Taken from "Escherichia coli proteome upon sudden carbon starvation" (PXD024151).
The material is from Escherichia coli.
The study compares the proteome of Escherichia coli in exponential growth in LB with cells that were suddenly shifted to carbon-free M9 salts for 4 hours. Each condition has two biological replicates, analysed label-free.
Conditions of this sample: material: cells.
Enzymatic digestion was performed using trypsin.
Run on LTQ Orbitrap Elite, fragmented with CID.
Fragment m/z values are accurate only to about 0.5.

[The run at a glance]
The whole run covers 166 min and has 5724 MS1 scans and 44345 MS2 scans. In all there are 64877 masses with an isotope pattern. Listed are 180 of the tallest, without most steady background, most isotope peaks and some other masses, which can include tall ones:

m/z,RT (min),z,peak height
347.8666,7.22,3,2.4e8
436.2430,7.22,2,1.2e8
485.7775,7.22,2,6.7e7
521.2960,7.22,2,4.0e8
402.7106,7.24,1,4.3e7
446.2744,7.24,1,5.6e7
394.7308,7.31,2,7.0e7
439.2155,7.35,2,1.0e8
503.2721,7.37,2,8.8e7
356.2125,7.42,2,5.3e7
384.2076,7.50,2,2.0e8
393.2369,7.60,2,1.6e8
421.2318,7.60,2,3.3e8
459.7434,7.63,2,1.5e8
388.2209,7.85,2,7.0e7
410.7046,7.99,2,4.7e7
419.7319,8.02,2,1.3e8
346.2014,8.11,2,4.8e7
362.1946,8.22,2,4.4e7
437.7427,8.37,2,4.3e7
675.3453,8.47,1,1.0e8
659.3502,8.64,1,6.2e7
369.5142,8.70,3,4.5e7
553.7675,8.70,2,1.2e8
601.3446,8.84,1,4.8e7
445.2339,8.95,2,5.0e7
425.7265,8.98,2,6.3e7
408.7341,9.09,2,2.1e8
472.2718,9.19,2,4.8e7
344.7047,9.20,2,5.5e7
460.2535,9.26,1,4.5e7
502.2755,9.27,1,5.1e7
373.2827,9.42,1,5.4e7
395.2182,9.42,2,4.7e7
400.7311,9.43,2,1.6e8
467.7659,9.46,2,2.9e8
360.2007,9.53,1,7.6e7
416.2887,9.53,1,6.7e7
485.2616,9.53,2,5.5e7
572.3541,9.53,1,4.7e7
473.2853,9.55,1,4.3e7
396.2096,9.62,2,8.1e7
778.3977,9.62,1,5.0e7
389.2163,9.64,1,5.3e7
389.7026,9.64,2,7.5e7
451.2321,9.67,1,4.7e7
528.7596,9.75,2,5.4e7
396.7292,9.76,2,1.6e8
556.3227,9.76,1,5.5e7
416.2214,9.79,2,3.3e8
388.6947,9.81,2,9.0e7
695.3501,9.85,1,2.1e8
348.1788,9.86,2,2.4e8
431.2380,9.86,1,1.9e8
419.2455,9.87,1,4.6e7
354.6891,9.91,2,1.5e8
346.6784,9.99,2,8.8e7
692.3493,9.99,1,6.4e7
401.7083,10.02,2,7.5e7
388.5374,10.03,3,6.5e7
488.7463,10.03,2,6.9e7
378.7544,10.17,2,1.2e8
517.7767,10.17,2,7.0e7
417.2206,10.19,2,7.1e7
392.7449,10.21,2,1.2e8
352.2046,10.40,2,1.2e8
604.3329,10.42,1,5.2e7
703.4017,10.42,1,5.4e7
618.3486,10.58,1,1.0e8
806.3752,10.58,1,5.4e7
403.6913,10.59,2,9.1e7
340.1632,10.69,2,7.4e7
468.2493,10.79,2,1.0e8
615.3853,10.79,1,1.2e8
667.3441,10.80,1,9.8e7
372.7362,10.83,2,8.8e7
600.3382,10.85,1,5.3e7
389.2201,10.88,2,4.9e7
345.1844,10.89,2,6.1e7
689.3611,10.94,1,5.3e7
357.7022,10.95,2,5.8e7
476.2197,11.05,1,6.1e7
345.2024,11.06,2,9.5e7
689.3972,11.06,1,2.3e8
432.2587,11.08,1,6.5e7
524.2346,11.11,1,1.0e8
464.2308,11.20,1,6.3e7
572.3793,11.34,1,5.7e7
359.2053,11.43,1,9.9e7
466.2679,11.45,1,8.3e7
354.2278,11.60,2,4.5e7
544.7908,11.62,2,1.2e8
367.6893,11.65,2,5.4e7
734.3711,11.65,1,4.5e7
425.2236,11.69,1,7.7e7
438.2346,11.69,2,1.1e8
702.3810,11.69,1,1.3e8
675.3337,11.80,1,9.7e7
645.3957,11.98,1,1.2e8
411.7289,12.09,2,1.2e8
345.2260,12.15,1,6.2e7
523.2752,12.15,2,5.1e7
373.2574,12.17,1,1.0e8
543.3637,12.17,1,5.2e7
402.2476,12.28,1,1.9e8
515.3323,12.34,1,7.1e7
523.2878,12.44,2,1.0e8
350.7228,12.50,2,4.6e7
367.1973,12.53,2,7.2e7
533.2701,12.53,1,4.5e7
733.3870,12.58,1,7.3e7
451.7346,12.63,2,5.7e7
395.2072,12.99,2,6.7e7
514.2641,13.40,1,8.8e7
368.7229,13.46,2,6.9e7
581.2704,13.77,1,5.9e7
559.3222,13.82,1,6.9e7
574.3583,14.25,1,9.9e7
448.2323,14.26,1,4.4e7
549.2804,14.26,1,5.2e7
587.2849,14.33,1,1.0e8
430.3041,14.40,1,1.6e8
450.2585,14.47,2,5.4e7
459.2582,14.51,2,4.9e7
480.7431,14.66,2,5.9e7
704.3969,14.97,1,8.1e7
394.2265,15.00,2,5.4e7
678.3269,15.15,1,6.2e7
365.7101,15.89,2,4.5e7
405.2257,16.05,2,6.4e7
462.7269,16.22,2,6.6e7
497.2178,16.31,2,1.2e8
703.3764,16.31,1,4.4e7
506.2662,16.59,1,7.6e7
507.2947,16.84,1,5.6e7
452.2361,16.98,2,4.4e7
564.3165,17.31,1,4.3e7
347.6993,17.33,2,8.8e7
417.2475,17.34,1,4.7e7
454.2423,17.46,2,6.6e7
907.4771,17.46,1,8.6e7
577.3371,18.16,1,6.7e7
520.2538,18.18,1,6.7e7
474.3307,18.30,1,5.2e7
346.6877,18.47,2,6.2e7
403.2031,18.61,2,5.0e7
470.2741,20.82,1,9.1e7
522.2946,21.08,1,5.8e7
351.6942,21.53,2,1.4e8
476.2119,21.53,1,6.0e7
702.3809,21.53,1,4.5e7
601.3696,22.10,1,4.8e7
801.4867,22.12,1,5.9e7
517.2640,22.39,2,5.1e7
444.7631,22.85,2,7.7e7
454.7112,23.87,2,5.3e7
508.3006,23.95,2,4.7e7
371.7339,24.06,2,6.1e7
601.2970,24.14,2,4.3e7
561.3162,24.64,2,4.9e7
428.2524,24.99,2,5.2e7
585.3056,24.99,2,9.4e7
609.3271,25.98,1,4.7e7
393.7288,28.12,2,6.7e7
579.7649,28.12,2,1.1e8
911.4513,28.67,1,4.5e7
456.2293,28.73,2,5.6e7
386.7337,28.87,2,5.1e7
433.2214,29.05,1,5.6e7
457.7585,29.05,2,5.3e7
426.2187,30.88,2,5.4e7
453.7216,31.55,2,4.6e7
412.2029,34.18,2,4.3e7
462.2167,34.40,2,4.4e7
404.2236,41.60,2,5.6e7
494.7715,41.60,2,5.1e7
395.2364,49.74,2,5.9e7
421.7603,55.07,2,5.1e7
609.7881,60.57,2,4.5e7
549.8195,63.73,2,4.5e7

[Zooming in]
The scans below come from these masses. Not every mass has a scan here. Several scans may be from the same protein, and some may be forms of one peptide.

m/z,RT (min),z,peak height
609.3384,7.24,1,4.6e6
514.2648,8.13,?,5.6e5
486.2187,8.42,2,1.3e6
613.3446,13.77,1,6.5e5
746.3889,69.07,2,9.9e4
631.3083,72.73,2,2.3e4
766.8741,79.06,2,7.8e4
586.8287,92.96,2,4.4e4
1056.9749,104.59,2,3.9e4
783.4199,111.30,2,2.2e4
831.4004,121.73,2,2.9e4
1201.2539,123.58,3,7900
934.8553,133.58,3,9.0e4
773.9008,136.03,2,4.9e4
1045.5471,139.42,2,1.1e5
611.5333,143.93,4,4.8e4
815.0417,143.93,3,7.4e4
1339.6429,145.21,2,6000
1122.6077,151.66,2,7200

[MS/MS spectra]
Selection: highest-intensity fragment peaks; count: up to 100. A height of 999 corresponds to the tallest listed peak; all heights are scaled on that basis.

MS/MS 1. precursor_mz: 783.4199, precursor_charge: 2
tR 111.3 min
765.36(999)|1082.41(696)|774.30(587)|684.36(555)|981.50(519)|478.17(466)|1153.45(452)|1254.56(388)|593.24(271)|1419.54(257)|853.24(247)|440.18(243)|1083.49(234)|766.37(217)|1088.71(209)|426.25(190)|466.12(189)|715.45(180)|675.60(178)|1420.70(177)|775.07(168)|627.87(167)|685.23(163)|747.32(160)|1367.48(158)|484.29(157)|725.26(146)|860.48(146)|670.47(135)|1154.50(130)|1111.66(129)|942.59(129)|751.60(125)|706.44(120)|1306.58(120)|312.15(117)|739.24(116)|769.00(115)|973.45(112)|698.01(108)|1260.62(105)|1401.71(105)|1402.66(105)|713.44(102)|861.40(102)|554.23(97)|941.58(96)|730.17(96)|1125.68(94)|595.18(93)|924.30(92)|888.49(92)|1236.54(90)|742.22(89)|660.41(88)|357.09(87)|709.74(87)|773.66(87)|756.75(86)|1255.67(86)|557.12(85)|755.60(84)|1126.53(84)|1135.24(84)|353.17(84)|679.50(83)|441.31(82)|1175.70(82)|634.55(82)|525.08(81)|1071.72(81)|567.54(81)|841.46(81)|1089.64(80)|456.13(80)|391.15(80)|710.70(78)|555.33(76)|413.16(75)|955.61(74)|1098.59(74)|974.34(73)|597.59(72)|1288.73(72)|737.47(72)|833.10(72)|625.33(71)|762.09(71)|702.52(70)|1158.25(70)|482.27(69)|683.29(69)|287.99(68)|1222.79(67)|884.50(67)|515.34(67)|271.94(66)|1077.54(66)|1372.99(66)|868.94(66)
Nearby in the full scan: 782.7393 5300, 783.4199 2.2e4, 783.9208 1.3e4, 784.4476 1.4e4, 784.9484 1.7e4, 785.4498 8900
Identified fragments:
391.15	y3+ +MIK
478.17	y4+ +S
593.24	y5+ +D
706.44	y6+ +L
853.24	y7+ +M[+15.9949]
981.50	y8+ +Q
1082.41	y9+ +T
1153.45	y10+ +A
1254.56	y11+ +T
627.87	y11++
1367.48	y12+ +I
684.36	y12++
312.15	b3+ +VVI
413.16	b4+ +T
484.29	b5+ +A
713.44	b7+ +TQ
860.48	b8+ +M[+15.9949]
973.45	b9+ +L
1175.70	b11+ +DS
1306.58	b12+ +M
1419.54	b13+ +I
482.27	y8-H2O++
1236.54	y11-H2O+
466.12	b5-H2O+
955.61	b9-H2O+
1288.73	b12-H2O+
1401.71	b13-H2O+
1402.66	b13-NH3+
456.13	a5+
774.30	parent-H2O++
861.40	b8+ iso1
974.34	b9+ iso1
1083.49	y9+ iso1
1154.50	y10+ iso1
1255.67	y11+ iso1
1420.70	b13+ iso1
Proposed sequence: VVITATQM[+15.9949]LDSMIK
Match probability: 99%

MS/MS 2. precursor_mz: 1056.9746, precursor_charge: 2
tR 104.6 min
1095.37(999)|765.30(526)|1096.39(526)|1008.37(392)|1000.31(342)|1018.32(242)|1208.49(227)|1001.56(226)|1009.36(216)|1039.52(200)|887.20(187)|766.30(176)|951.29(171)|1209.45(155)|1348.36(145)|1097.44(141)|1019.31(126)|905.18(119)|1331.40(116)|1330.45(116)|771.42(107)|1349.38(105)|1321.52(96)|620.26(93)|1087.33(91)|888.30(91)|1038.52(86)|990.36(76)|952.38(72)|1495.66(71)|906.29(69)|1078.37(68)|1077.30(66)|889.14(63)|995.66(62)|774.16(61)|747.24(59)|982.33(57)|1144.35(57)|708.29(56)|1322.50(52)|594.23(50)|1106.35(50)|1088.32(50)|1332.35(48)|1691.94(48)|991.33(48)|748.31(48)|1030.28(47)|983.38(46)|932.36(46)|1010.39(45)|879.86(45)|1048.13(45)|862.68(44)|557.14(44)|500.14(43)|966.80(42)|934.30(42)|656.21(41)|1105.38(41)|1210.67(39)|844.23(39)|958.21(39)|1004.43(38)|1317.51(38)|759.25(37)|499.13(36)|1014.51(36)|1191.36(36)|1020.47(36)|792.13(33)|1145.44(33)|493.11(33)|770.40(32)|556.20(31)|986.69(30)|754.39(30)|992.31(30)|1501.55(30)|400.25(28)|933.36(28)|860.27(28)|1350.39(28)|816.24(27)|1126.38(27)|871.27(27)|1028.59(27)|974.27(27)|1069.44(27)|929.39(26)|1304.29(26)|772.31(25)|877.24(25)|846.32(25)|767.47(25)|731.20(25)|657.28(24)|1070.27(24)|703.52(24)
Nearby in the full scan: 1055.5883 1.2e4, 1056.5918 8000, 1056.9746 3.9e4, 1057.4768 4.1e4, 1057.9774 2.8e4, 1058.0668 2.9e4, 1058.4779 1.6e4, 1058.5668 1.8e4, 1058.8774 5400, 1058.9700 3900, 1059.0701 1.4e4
Identified fragments: no ion series assigned
Proposed sequence: no confident match

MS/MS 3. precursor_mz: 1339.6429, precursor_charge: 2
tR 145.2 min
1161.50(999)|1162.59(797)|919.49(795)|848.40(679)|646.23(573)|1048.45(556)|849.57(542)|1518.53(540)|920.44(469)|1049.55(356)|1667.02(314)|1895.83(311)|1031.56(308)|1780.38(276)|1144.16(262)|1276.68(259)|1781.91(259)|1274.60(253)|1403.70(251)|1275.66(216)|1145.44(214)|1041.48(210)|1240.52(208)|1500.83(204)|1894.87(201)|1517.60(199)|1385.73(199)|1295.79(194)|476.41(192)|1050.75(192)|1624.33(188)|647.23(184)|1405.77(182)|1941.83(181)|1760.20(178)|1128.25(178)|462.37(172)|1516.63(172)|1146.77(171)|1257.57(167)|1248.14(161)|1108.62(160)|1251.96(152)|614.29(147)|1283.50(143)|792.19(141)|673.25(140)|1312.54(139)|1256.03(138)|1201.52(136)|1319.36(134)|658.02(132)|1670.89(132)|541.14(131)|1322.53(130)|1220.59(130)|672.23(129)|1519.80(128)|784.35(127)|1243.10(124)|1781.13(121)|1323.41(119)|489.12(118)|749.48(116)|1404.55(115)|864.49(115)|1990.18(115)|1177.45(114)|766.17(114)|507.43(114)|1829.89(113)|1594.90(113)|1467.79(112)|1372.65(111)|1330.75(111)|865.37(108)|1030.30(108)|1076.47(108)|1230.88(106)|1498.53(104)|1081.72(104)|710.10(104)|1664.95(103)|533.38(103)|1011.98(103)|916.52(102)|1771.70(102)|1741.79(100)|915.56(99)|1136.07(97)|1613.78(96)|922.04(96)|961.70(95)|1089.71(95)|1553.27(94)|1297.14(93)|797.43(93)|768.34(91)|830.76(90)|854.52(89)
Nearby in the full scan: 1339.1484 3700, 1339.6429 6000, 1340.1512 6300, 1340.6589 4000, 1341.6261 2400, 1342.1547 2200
Identified fragments:
646.23	y6+
848.40	y8+ +SD
919.49	y9+ +A
1048.45	y10+ +E
1161.50	y11+ +L
1274.60	y12+ +I
1403.70	y13+ +E
1518.53	y14+ +D
1894.87	y17+ +NN[+0.9840]F
614.29	b5+
784.35	b7+ +GL
1517.60	b13+
1741.79	b15-H2O+
1257.57	b11-H2O+ or y12-NH3+
1330.75	parent-H2O++
647.23	y6+ iso1
920.44	y9+ iso1
1049.55	y10+ iso1
1162.59	y11+ iso1
1275.66	y12+ iso1
Proposed sequence: IENQEGLNN[+0.9840]FDEILEASDGIMVAR
Match probability: 20%
Competing matches: IENQEGLN[+0.9840]NFDEILEASDGIMVAR 15%
The peaks do not settle the modification site.

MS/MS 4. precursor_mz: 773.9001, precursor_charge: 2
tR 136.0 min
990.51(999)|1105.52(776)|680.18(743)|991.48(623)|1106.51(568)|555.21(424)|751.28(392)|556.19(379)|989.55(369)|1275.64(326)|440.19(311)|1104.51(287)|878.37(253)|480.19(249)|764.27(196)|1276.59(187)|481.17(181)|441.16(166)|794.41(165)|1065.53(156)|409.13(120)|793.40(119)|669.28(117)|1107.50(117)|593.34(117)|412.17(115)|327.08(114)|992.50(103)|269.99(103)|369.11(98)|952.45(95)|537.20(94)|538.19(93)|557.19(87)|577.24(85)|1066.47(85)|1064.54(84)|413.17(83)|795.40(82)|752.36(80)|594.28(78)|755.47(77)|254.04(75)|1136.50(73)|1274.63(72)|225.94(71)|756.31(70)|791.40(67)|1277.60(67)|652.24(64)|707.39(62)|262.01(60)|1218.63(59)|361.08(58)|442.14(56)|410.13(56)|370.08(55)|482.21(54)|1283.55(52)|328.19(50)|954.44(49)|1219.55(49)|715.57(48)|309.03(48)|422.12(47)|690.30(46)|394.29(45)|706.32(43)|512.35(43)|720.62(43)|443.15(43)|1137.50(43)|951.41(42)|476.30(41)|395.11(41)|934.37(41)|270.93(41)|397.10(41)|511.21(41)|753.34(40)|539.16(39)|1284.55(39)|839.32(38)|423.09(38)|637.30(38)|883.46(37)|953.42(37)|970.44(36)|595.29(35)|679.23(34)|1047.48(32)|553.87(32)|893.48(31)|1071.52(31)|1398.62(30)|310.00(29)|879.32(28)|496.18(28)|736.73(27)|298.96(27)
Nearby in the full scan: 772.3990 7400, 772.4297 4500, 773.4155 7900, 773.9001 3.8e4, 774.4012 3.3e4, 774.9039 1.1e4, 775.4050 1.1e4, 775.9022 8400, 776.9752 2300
Identified fragments:
361.08	y2+ +WR
476.30	y3+ +D
577.24	y4+ +T
690.30	y5+ +L
791.40	y6+ +T
878.37	y7+ +S
440.19	y7++
991.48	y8+ +I
496.18	y8++
1104.51	y9+ +L
443.15	b4+
669.28	b6+ +LI
756.31	b7+ +S
970.44	b9+ +TL
1071.52	b10+ +T
225.94	b2-H2O+
839.32	b8-H2O+
952.45	b9-H2O+
879.32	y7+ iso1
992.50	y8+ iso1
Proposed sequence: DQQALISTLTDWR
Match probability: 99%

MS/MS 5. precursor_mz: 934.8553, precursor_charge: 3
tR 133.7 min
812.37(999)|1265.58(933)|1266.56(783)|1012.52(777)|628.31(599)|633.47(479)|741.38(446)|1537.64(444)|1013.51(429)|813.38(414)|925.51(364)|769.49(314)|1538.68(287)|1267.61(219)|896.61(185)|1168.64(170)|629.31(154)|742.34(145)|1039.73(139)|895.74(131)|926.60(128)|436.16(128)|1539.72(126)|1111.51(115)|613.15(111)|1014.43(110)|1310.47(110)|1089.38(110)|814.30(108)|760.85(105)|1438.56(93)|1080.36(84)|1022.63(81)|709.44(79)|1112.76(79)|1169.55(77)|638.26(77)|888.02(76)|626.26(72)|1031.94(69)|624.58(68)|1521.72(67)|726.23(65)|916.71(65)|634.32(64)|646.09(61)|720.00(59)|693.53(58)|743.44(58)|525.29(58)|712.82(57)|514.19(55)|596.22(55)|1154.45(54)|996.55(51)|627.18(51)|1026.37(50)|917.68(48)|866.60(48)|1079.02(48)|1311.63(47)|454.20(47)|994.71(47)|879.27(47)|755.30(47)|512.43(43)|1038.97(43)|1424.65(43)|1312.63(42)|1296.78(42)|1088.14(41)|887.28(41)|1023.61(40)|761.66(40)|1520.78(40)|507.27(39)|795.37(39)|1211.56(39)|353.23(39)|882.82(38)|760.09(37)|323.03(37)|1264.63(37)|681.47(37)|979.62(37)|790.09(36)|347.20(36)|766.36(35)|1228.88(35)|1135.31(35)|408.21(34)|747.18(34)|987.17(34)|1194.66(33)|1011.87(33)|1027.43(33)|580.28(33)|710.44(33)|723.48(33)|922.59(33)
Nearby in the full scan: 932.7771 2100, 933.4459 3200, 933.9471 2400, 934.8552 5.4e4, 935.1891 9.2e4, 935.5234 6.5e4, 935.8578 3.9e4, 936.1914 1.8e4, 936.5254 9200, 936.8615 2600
Identified fragments:
347.20	y3+ +AEK
628.31	y6+ +PAL
741.38	y7+ +L
812.37	y8+ +A
925.51	y9+ +I
1012.52	y10+ +S
1111.51	y11+ +V
1168.64	y12+ +G
1265.58	y13+ +P
633.47	y13++
1038.97	y21++
613.15	b6+
726.23	b7+ +L
1026.37	b10+ +GEN
1154.45	b11+ +K
1211.56	b12+ +G
1310.47	b13+ +V
1424.65	b14+ +N
712.82	b14++
1537.64	b15+ +L
769.49	b15++
1088.14	b22++
795.37	y8-NH3+
596.22	b6-NH3+
1022.63	b21-H2O++
760.85	b15-NH3++ or b15-H2O++
895.74	b18++ or y27-H2O+++
629.31	y6+ iso1
742.34	y7+ iso1
813.38	y8+ iso1
926.60	y9+ iso1
1013.51	y10+ iso1
1027.43	b10+ iso1
1169.55	y12+ iso1
1266.56	y13+ iso1
1311.63	b13+ iso1
1538.68	b15+ iso1
Proposed sequence: VLNNGDLGENKGVNLPGVSIALPALAEK
Match probability: 99%

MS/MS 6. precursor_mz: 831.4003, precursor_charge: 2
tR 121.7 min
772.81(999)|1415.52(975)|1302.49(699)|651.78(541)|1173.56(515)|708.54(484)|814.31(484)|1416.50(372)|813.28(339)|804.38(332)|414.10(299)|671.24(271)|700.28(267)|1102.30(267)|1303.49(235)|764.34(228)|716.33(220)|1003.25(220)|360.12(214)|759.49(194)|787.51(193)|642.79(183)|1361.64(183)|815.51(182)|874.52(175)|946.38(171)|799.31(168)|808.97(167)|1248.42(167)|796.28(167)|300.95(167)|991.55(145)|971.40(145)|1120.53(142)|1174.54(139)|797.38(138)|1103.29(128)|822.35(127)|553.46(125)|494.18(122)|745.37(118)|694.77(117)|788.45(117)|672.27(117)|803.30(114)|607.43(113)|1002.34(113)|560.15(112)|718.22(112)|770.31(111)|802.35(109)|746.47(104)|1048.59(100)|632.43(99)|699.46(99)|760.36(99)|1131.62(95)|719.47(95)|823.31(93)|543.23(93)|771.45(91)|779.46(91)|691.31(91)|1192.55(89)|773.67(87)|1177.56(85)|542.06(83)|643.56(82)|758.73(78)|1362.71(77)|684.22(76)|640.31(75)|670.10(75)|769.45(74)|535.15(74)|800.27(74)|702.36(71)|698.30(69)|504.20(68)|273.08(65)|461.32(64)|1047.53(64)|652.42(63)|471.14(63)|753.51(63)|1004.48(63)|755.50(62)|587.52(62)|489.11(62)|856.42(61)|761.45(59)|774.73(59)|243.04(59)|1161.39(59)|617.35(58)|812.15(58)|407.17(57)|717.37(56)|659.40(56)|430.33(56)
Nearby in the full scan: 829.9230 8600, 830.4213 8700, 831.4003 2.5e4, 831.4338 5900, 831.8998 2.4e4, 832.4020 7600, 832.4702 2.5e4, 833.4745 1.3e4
Identified fragments:
360.12	y3+ +IEV
489.11	y4+ +E
560.15	y5+ +A
691.31	y6+ +M
1120.53	y10+
1248.42	y11+ +Q
1361.64	y12+ +L
300.95	b2+ +NW
414.10	b3+ +L
671.24	b5+ +QE
799.31	b6+ +K
856.42	b7+ +G
971.40	b8+ +D
1173.56	b10+ +MA
1302.49	b11+ +E
651.78	b11++
1415.52	b12+ +I
708.54	b12++
772.81	b13++ +E
471.14	y4-H2O+
273.08	a2+
822.35	parent-H2O++
672.27	b5+ iso1
800.27	b6+ iso1
1174.54	b10+ iso1
1303.49	b11+ iso1
1362.71	y12+ iso1
1416.50	b12+ iso1
Proposed sequence: NWLQEKGDMAEIEV
Match probability: 99%

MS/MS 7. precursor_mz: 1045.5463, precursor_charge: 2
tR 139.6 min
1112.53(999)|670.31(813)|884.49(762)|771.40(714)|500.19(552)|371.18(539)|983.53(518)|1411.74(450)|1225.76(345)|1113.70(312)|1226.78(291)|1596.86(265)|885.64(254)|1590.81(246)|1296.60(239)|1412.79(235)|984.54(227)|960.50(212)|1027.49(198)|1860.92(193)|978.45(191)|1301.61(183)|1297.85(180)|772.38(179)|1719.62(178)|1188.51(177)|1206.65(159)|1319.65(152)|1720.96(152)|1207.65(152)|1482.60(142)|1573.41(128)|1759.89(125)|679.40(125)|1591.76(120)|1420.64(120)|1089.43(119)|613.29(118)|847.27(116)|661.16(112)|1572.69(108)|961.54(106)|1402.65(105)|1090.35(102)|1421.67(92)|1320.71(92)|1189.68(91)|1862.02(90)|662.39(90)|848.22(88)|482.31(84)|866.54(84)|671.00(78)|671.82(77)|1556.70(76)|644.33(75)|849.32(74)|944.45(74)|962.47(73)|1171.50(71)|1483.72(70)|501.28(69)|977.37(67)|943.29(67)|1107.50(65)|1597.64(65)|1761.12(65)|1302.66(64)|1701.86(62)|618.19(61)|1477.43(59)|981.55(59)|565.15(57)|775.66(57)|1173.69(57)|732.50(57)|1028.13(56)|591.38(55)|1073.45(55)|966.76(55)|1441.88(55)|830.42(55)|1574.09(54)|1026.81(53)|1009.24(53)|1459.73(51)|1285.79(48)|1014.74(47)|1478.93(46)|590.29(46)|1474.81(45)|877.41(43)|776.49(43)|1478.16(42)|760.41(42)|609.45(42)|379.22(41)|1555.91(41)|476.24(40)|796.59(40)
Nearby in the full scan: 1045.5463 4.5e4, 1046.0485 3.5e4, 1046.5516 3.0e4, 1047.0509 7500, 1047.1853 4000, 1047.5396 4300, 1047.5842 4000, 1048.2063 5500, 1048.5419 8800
Identified fragments:
371.18	y3+ +PVR
500.19	y4+ +E
613.29	y5+ +L
670.31	y6+ +G
771.40	y7+ +T
884.49	y8+ +L
983.53	y9+ +V
1112.53	y10+ +E
1225.76	y11+ +I
1296.60	y12+ +A
1411.74	y13+ +D
1596.86	y15+ +NA
1759.89	y16+ +Y
1860.92	y17+ +T
679.40	b6+
978.45	b9+ +DAI
1107.50	b10+ +E
1206.65	b11+ +V
1319.65	b12+ +L
1420.64	b13+ +T
1590.81	b15+ +GL
482.31	y4-H2O+
866.54	y8-H2O+
476.24	b4-H2O+
590.29	b5-H2O+
661.16	b6-H2O+
847.27	b8-H2O+
1089.43	b10-H2O+
1188.51	b11-H2O+
1301.61	b12-H2O+
1402.65	b13-H2O+
1459.73	b14-H2O+
1572.69	b15-H2O+
1701.86	b16-H2O+
501.28	y4+ iso1
772.38	y7+ iso1
885.64	y8+ iso1
984.54	y9+ iso1
1090.35	b10-H2O+ iso1
1113.70	y10+ iso1
1189.68	b11-H2O+ iso1
1226.78	y11+ iso1
1320.71	b12+ iso1
1412.79	y13+ iso1
1421.67	b13+ iso1
1591.76	b15+ iso1
1862.02	y17+ iso1
Proposed sequence: TQTYNADAIEVLTGLEPVR
Match probability: 99%

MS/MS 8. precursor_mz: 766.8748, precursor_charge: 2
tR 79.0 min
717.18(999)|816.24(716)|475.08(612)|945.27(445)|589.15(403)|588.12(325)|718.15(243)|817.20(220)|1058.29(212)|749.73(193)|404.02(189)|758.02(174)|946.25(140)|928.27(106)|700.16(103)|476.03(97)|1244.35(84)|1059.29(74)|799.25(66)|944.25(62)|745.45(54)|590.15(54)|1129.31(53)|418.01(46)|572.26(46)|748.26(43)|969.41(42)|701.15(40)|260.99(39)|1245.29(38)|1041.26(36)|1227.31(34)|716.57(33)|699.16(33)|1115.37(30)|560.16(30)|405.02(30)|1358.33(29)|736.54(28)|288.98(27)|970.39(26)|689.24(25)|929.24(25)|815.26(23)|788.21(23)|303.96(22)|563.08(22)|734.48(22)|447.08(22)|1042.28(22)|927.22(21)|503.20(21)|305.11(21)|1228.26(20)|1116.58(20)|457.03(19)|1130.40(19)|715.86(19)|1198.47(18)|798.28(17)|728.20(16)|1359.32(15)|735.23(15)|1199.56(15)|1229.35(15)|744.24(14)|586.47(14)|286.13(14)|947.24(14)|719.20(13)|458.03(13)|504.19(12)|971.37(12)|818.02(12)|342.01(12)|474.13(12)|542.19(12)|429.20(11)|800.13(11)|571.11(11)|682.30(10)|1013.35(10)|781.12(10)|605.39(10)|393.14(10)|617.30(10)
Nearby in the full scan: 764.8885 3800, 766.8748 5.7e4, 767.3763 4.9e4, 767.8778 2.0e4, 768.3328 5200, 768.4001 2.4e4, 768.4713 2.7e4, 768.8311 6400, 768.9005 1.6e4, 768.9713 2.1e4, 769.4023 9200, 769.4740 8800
Identified fragments:
303.96	y2+ +ER
418.01	y3+ +N
589.15	y5+ +NG
717.18	y6+ +Q
816.24	y7+ +V
945.27	y8+ +E
1129.31	y10+ +AL
1244.35	y11+ +D
288.98	b2+ +[+26.0157]-VY
404.02	b3+ +D
588.12	b5+ +AL
944.25	b8+ +EVQ
1115.37	b10+ +NG
1358.33	b12+ +NE
700.16	y6-NH3+
928.27	y8-NH3+
1227.31	y11-NH3+
260.99	a2+
447.08	a4+
560.16	a5+
689.24	a6+
475.08	y4+ or b4+
1058.29	y9+ or b9+
758.02	parent-H2O++
405.02	b3+ iso1
590.15	y5+ iso1
701.15	y6-NH3+ iso1
718.15	y6+ iso1
817.20	y7+ iso1
929.24	y8-NH3+ iso1
946.25	y8+ iso1
1130.40	y10+ iso1
1228.26	y11-NH3+ iso1
1245.29	y11+ iso1
1359.32	b12+ iso1
Proposed sequence: [+26.0157]-VYDALEVQNGNER
Match probability: 90%

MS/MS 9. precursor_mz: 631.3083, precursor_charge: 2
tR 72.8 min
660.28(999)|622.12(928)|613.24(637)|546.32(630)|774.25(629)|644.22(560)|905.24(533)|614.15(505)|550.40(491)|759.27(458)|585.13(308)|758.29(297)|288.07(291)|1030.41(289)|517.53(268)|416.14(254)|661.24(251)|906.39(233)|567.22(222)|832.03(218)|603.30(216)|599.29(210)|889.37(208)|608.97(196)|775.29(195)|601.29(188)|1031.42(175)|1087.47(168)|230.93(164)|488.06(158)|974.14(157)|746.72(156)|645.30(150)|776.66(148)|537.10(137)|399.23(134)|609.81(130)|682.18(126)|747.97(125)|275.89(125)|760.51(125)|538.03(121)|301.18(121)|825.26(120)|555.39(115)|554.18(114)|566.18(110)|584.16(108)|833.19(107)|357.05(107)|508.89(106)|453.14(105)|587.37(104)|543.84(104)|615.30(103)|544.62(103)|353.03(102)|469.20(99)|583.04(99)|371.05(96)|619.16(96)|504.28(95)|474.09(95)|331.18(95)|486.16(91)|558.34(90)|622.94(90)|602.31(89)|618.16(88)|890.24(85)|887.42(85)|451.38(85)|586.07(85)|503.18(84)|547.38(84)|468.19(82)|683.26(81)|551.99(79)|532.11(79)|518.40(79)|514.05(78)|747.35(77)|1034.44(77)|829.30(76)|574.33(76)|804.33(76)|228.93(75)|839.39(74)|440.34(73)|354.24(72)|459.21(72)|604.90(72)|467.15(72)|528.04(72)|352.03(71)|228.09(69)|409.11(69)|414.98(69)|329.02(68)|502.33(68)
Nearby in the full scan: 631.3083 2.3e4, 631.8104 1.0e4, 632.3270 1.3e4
Identified fragments:
288.07	y2+ +LR
416.14	y3+ +Q
644.22	y5+ +PM
758.29	y6+ +N
905.24	y7+ +M[+15.9949]
453.14	y7++
1034.44	y8+ +E
546.32	y9++ +G
228.09	b3+ +GLG
357.05	b4+ +E
618.16	b6+ +M[+15.9949]N
1087.47	b10+
486.16	b5-H2O+
829.30	b8-NH3+
329.02	a4+
622.12	parent-H2O++
645.30	y5+ iso1
906.39	y7+ iso1
Proposed sequence: GLGEM[+15.9949]NPMQLR
Match probability: 80%
Competing matches: GLGEMNPM[+15.9949]QLR 15%
The peaks do not settle the modification site.

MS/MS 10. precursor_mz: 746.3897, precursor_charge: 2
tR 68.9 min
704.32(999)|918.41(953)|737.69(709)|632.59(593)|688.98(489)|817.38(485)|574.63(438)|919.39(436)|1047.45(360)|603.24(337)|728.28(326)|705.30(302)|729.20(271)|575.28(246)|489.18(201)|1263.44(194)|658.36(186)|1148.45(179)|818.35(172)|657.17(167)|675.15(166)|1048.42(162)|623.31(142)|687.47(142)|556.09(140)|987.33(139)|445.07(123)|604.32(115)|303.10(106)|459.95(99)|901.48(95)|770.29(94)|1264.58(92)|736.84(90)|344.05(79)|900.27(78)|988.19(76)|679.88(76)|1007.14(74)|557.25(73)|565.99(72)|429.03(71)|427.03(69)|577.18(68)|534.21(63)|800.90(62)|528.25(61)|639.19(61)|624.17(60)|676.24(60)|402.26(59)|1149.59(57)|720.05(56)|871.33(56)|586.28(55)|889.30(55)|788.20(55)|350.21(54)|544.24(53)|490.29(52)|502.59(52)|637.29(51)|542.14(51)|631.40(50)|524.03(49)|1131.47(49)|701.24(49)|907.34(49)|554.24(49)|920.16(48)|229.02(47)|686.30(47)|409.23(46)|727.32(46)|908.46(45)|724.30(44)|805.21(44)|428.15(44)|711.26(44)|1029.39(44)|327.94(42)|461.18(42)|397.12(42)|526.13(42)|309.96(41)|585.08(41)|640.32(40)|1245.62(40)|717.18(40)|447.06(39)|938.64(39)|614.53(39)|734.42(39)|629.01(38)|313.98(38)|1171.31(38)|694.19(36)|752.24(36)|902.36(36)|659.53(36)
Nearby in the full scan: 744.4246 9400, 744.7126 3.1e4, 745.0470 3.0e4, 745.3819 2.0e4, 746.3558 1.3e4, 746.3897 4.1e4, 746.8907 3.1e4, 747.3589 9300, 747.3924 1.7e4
Identified fragments:
303.10	y2+ +KR
402.26	y3+ +V
489.18	y4+ +S
603.24	y5+ +N
704.32	y6+ +T
817.38	y7+ +L
918.41	y8+ +T
459.95	y8++
1047.45	y9+ +E
1148.45	y10+ +T
574.63	y10++
1263.44	y11+ +D
632.59	y11++
688.98	y12++ +I
229.02	b2+ +DI
344.05	b3+ +D
445.07	b4+ +T
675.15	b6+ +ET
788.20	b7+ +L
889.30	b8+ +T
586.28	y5-NH3+
686.30	y6-H2O+
901.48	y8-NH3+
1029.39	y9-H2O+
1131.47	y10-NH3+
1245.62	y11-H2O+
623.31	y11-H2O++
427.03	b4-H2O+
556.09	b5-H2O+
657.17	b6-H2O+
770.29	b7-H2O+
871.33	b8-H2O+
737.69	parent-H2O++
490.29	y4+ iso1
604.32	y5+ iso1
676.24	b6+ iso1
705.30	y6+ iso1
818.35	y7+ iso1
902.36	y8-NH3+ iso1
919.39	y8+ iso1
1048.42	y9+ iso1
1149.59	y10+ iso1
1264.58	y11+ iso1
Proposed sequence: DIDTETLTNSVKR
Match probability: 99%

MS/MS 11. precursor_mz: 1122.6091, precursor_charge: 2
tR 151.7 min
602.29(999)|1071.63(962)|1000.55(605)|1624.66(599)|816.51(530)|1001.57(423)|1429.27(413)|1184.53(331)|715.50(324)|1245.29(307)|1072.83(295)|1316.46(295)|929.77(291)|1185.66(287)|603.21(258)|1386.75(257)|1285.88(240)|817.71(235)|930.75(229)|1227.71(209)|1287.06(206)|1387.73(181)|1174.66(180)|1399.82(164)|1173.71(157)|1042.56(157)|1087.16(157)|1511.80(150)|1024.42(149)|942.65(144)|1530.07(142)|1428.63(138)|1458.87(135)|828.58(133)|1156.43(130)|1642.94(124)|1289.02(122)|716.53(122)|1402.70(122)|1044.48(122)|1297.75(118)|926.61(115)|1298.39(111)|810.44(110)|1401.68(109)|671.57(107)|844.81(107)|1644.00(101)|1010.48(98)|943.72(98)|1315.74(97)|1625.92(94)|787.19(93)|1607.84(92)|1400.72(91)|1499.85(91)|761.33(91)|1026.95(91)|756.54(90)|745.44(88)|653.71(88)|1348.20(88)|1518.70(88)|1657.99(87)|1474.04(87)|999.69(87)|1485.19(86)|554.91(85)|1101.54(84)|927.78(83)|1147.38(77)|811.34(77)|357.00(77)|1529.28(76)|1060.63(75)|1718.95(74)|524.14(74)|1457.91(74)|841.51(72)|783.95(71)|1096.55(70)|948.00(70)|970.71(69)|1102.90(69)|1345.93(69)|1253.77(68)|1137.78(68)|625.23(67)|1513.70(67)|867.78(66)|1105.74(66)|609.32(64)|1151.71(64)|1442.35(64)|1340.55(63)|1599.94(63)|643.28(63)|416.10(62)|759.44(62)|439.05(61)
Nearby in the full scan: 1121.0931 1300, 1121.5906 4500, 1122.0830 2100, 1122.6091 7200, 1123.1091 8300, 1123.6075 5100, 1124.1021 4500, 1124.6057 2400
Identified fragments:
602.29	y5+
715.50	y6+ +L
816.51	y7+ +T
929.77	y8+ +L
1000.55	y9+ +A
1071.63	y10+ +A
1184.53	y11+ +L
1285.88	y12+ +T
1386.75	y13+ +T
1457.91	y14+ +A
787.19	b7+
1060.63	b10+ +ATT
1173.71	b11+ +L
1315.74	b13+ +AA
1428.63	b14+ +L
1642.94	b16+ +TL
841.51	b8-NH3+
1042.56	b10-H2O+
1227.71	b12-NH3+
1297.75	b13-H2O+
1511.80	b15-H2O+
1625.92	b16-NH3+
759.44	a7+
603.21	y5+ iso1
716.53	y6+ iso1
817.71	y7+ iso1
1001.57	y9+ iso1
1072.83	y10+ iso1
1185.66	y11+ iso1
1287.06	y12+ iso1
1387.73	y13+ iso1
1644.00	b16+ iso1
Proposed sequence: LGINEEMATTLAALTLPQMVK
Match probability: 99%

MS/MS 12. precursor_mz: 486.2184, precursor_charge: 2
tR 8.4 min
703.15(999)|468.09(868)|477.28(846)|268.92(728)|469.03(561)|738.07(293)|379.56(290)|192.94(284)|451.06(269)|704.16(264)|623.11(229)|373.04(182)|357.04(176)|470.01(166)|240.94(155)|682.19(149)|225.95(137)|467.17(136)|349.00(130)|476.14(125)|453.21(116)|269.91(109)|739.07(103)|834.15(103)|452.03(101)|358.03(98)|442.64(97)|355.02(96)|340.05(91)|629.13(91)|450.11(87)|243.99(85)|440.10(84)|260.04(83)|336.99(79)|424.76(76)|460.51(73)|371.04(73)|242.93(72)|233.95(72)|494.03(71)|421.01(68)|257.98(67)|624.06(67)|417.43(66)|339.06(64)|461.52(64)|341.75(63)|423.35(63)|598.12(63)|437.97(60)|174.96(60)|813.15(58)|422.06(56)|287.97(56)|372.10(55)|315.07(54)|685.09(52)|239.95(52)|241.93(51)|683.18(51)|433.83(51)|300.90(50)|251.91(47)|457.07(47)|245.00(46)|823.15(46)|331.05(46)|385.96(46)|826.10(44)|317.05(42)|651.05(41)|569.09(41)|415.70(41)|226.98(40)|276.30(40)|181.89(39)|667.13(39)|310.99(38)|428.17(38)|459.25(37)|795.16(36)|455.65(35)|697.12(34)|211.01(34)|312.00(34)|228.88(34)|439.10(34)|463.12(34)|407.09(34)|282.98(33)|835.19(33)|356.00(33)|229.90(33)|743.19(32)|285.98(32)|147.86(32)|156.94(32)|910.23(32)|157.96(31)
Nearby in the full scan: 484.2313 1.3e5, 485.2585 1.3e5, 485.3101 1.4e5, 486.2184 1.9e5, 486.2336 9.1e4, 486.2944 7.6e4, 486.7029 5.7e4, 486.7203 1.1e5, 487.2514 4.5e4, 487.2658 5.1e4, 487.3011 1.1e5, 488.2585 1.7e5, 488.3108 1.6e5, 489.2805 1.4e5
Identified fragments:
233.95	y2+ +KS
349.00	y3+ +D
703.15	y6+ +PQE
834.15	y7+ +M
268.92	b2+ +HM
494.03	b4+ +PQ
623.11	b5+ +E
738.07	b6+ +D
331.05	y3-H2O+
476.14	b4-H2O+
240.94	a2+
477.28	parent-H2O++
624.06	b5+ iso1
704.16	y6+ iso1
739.07	b6+ iso1
835.19	y7+ iso1
Proposed sequence: HMPQEDKS
Match probability: 95%

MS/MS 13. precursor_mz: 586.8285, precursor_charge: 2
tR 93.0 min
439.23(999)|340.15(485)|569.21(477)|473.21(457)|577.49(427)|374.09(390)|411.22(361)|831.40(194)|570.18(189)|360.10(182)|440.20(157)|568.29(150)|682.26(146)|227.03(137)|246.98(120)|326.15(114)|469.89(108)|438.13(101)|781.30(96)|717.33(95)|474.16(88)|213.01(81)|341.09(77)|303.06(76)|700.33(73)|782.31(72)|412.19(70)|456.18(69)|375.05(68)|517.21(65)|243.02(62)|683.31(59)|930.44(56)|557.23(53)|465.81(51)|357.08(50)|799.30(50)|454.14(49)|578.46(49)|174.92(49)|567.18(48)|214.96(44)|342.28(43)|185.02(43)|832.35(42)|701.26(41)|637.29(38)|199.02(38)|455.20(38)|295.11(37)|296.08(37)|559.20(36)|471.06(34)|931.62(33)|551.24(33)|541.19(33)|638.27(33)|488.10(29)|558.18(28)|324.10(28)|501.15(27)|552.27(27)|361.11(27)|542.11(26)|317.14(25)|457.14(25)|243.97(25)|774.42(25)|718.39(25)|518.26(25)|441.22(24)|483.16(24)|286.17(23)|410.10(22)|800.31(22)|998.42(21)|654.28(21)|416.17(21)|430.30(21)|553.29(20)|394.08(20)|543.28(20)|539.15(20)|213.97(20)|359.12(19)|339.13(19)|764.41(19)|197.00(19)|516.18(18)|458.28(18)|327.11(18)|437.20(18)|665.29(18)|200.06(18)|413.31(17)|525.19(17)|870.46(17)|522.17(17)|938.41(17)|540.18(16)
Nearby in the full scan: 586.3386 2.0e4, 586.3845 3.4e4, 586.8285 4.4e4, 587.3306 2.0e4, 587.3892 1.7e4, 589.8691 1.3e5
Identified fragments:
303.06	y2+ +QR
374.09	y3+ +A
473.21	y4+ +V
717.33	y6+ +MI
831.40	y7+ +N
930.44	y8+ +V
243.02	b2+ +EL
799.30	b7+
998.42	b9+ +AQ
357.08	y3-NH3+
568.29	y5-H2O+
324.10	b3-H2O+
438.13	b4-H2O+
439.23	b4-NH3+
569.21	b5-H2O+
682.26	b6-H2O+
781.30	b7-H2O+
559.20	a5+
577.49	parent-H2O++
375.05	y3+ iso1
440.20	b4-NH3+ iso1
474.16	y4+ iso1
718.39	y6+ iso1
800.31	b7+ iso1
832.35	y7+ iso1
931.62	y8+ iso1
Proposed sequence: ELVNMIVAQR
Match probability: 99%

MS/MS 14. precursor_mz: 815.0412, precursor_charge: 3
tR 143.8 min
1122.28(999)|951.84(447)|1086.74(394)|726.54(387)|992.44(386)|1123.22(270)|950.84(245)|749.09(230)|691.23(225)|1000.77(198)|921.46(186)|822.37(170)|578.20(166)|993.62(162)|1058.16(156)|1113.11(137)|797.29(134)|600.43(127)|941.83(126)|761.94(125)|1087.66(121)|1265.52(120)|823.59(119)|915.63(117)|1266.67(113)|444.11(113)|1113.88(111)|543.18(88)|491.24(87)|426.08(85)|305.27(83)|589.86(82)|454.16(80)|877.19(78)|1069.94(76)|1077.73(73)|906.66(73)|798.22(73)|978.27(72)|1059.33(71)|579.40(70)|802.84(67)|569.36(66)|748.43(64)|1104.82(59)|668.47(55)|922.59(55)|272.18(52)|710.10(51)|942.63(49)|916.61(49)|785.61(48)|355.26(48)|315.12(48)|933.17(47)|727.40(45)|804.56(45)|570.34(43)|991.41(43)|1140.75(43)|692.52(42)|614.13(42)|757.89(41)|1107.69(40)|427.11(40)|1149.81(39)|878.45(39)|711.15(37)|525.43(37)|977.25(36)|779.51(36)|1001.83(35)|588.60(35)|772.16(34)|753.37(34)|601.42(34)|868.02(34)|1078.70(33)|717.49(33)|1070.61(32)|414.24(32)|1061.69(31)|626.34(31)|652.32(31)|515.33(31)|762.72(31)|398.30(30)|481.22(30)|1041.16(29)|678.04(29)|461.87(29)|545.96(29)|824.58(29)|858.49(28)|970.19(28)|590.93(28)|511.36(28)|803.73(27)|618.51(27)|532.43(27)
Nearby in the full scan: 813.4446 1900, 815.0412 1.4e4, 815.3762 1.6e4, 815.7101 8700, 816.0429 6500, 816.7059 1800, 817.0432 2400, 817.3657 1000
Identified fragments:
305.27	y3+ +SAK
491.24	y5+ +GE
578.20	y6+ +S
691.23	y7+ +L
822.37	y8+ +M
921.46	y9+ +V
992.44	y10+ +A
1265.52	y13+ +GTD
858.49	y17++
915.63	y18++ +N
950.84	y19++ +A
1000.77	y20++ +V
1058.16	y21++ +D
1086.74	y22++ +G
1122.28	y23++ +A
444.11	b5+
543.18	b6+ +V
614.13	b7+ +A
589.86	b12++
726.54	b15++ +GTD
761.94	b16++ +A
1069.94	b22++
941.83	y19-H2O++
426.08	b5-H2O+
579.40	y6+ iso1
922.59	y9+ iso1
993.62	y10+ iso1
1266.67	y13+ iso1
Proposed sequence: AEAGDVANAILDGTDAVMLSGESAK, carrying a calcium ion in place of two protons (+37.947 Da) at an undetermined site
Match probability: 90%

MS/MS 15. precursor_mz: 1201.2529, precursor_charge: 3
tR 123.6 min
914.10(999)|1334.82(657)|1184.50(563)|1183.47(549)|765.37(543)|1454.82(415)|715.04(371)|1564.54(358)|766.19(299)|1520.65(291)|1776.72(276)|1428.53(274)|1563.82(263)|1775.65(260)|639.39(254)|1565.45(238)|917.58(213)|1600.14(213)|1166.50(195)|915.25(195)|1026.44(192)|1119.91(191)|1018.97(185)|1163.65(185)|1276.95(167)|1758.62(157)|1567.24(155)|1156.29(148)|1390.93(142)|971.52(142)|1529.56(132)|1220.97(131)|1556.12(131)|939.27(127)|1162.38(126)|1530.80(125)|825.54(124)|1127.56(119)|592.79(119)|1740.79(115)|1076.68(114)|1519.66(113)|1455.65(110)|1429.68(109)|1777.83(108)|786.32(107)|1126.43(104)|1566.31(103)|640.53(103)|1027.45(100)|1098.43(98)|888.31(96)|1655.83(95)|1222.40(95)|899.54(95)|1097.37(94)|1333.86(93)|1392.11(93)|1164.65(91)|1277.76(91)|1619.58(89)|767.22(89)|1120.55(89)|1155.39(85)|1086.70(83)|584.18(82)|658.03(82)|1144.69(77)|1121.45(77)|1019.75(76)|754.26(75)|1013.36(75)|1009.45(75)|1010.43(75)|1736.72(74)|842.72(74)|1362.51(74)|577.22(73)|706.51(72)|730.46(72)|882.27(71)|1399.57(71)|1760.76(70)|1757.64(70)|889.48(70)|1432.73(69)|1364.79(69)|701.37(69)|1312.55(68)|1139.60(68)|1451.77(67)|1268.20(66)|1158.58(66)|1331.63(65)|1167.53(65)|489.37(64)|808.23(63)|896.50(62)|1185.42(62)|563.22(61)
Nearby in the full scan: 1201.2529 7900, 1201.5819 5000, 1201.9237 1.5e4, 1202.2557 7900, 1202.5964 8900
Identified fragments:
639.39	y5+
754.26	y6+ +D
825.54	y7+ +A
939.27	y8+ +N
1026.44	y9+ +S
1097.37	y10+ +A
1184.50	y11+ +S
592.79	y11++
1331.63	y12+ +F
1428.53	y13+ +P
715.04	y13++
1529.56	y14+ +T
765.37	y14++
914.10	y17++ +PTV
1018.97	y19++ +PL
1076.68	y20++ +D
1119.91	y21++ +S
1163.65	y22++ +S
1220.97	y23++ +N
1276.95	y24++ +L
1390.93	y26++ +IN
1454.82	y27++ +Q
1520.65	y28++ +M
1563.82	y29++ +S
563.22	b6+
1162.38	b11+
1775.65	b17+
888.31	b17++
1009.45	y9-NH3+
1166.50	y11-H2O+
1268.20	y24-H2O++
1432.73	b14-H2O+
640.53	y5+ iso1
1027.45	y9+ iso1
1185.42	y11+ iso1
1429.68	y13+ iso1
1776.72	b17+ iso1
Proposed sequence: TTTTASMQINLNSSDPLPTVTPFSASNADSYNKK
Match probability: 99%

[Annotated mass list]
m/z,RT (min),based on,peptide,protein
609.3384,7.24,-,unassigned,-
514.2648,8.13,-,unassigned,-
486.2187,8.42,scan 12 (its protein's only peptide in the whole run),HMPQEDKS,yciB (rests on one peptide)
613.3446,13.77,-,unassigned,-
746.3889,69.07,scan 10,DIDTETLTNSVKR,waaU
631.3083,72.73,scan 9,GLGEM[+15.9949]NPMQLR (site uncertain),parE
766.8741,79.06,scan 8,[+26.0157]-VYDALEVQNGNER,atpD
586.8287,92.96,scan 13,ELVNMIVAQR,flgE
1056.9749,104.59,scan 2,unassigned,-
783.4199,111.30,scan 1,VVITATQM[+15.9949]LDSMIK,pykF
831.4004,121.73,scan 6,NWLQEKGDMAEIEV,parE
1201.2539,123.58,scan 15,TTTTASMQINLNSSDPLPTVTPFSASNADSYNKK,flgE
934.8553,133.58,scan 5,VLNNGDLGENKGVNLPGVSIALPALAEK,pykF
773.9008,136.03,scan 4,DQQALISTLTDWR,rdsA
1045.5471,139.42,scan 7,TQTYNADAIEVLTGLEPVR,parE
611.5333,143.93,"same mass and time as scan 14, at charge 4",AEAGDVANAILDGTDAVMLSGESAK with a calcium ion in place of two protons (+37.947 Da); the site is not settled,pykF
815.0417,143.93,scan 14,AEAGDVANAILDGTDAVMLSGESAK with a calcium ion in place of two protons (+37.947 Da) (unlocalised),pykF
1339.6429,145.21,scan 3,IENQEGLNN[+0.9840]FDEILEASDGIMVAR (only a guess),"pykF, if the peptide is right"
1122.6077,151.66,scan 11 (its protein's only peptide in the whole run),LGINEEMATTLAALTLPQMVK,flhD (rests on one peptide)

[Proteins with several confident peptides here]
- Scans 1, 5 and 14: 3 peptides of Pyruvate kinase I (pykF, P0AD62). These scans cover residues 146-173, 273-286 and 293-317 of its 470 residues. Scan 3 may belong here too.
- Scans 6, 7 and 9: 3 peptides of DNA topoisomerase 4 subunit B (parE, P20083). These scans cover residues 2-20, 565-575 and 617-630 of its 630 residues.
- Scans 13 and 15: 2 peptides of Flagellar hook protein FlgE (flgE, P75937). These scans cover residues 148-181 and 370-379 of its 402 residues.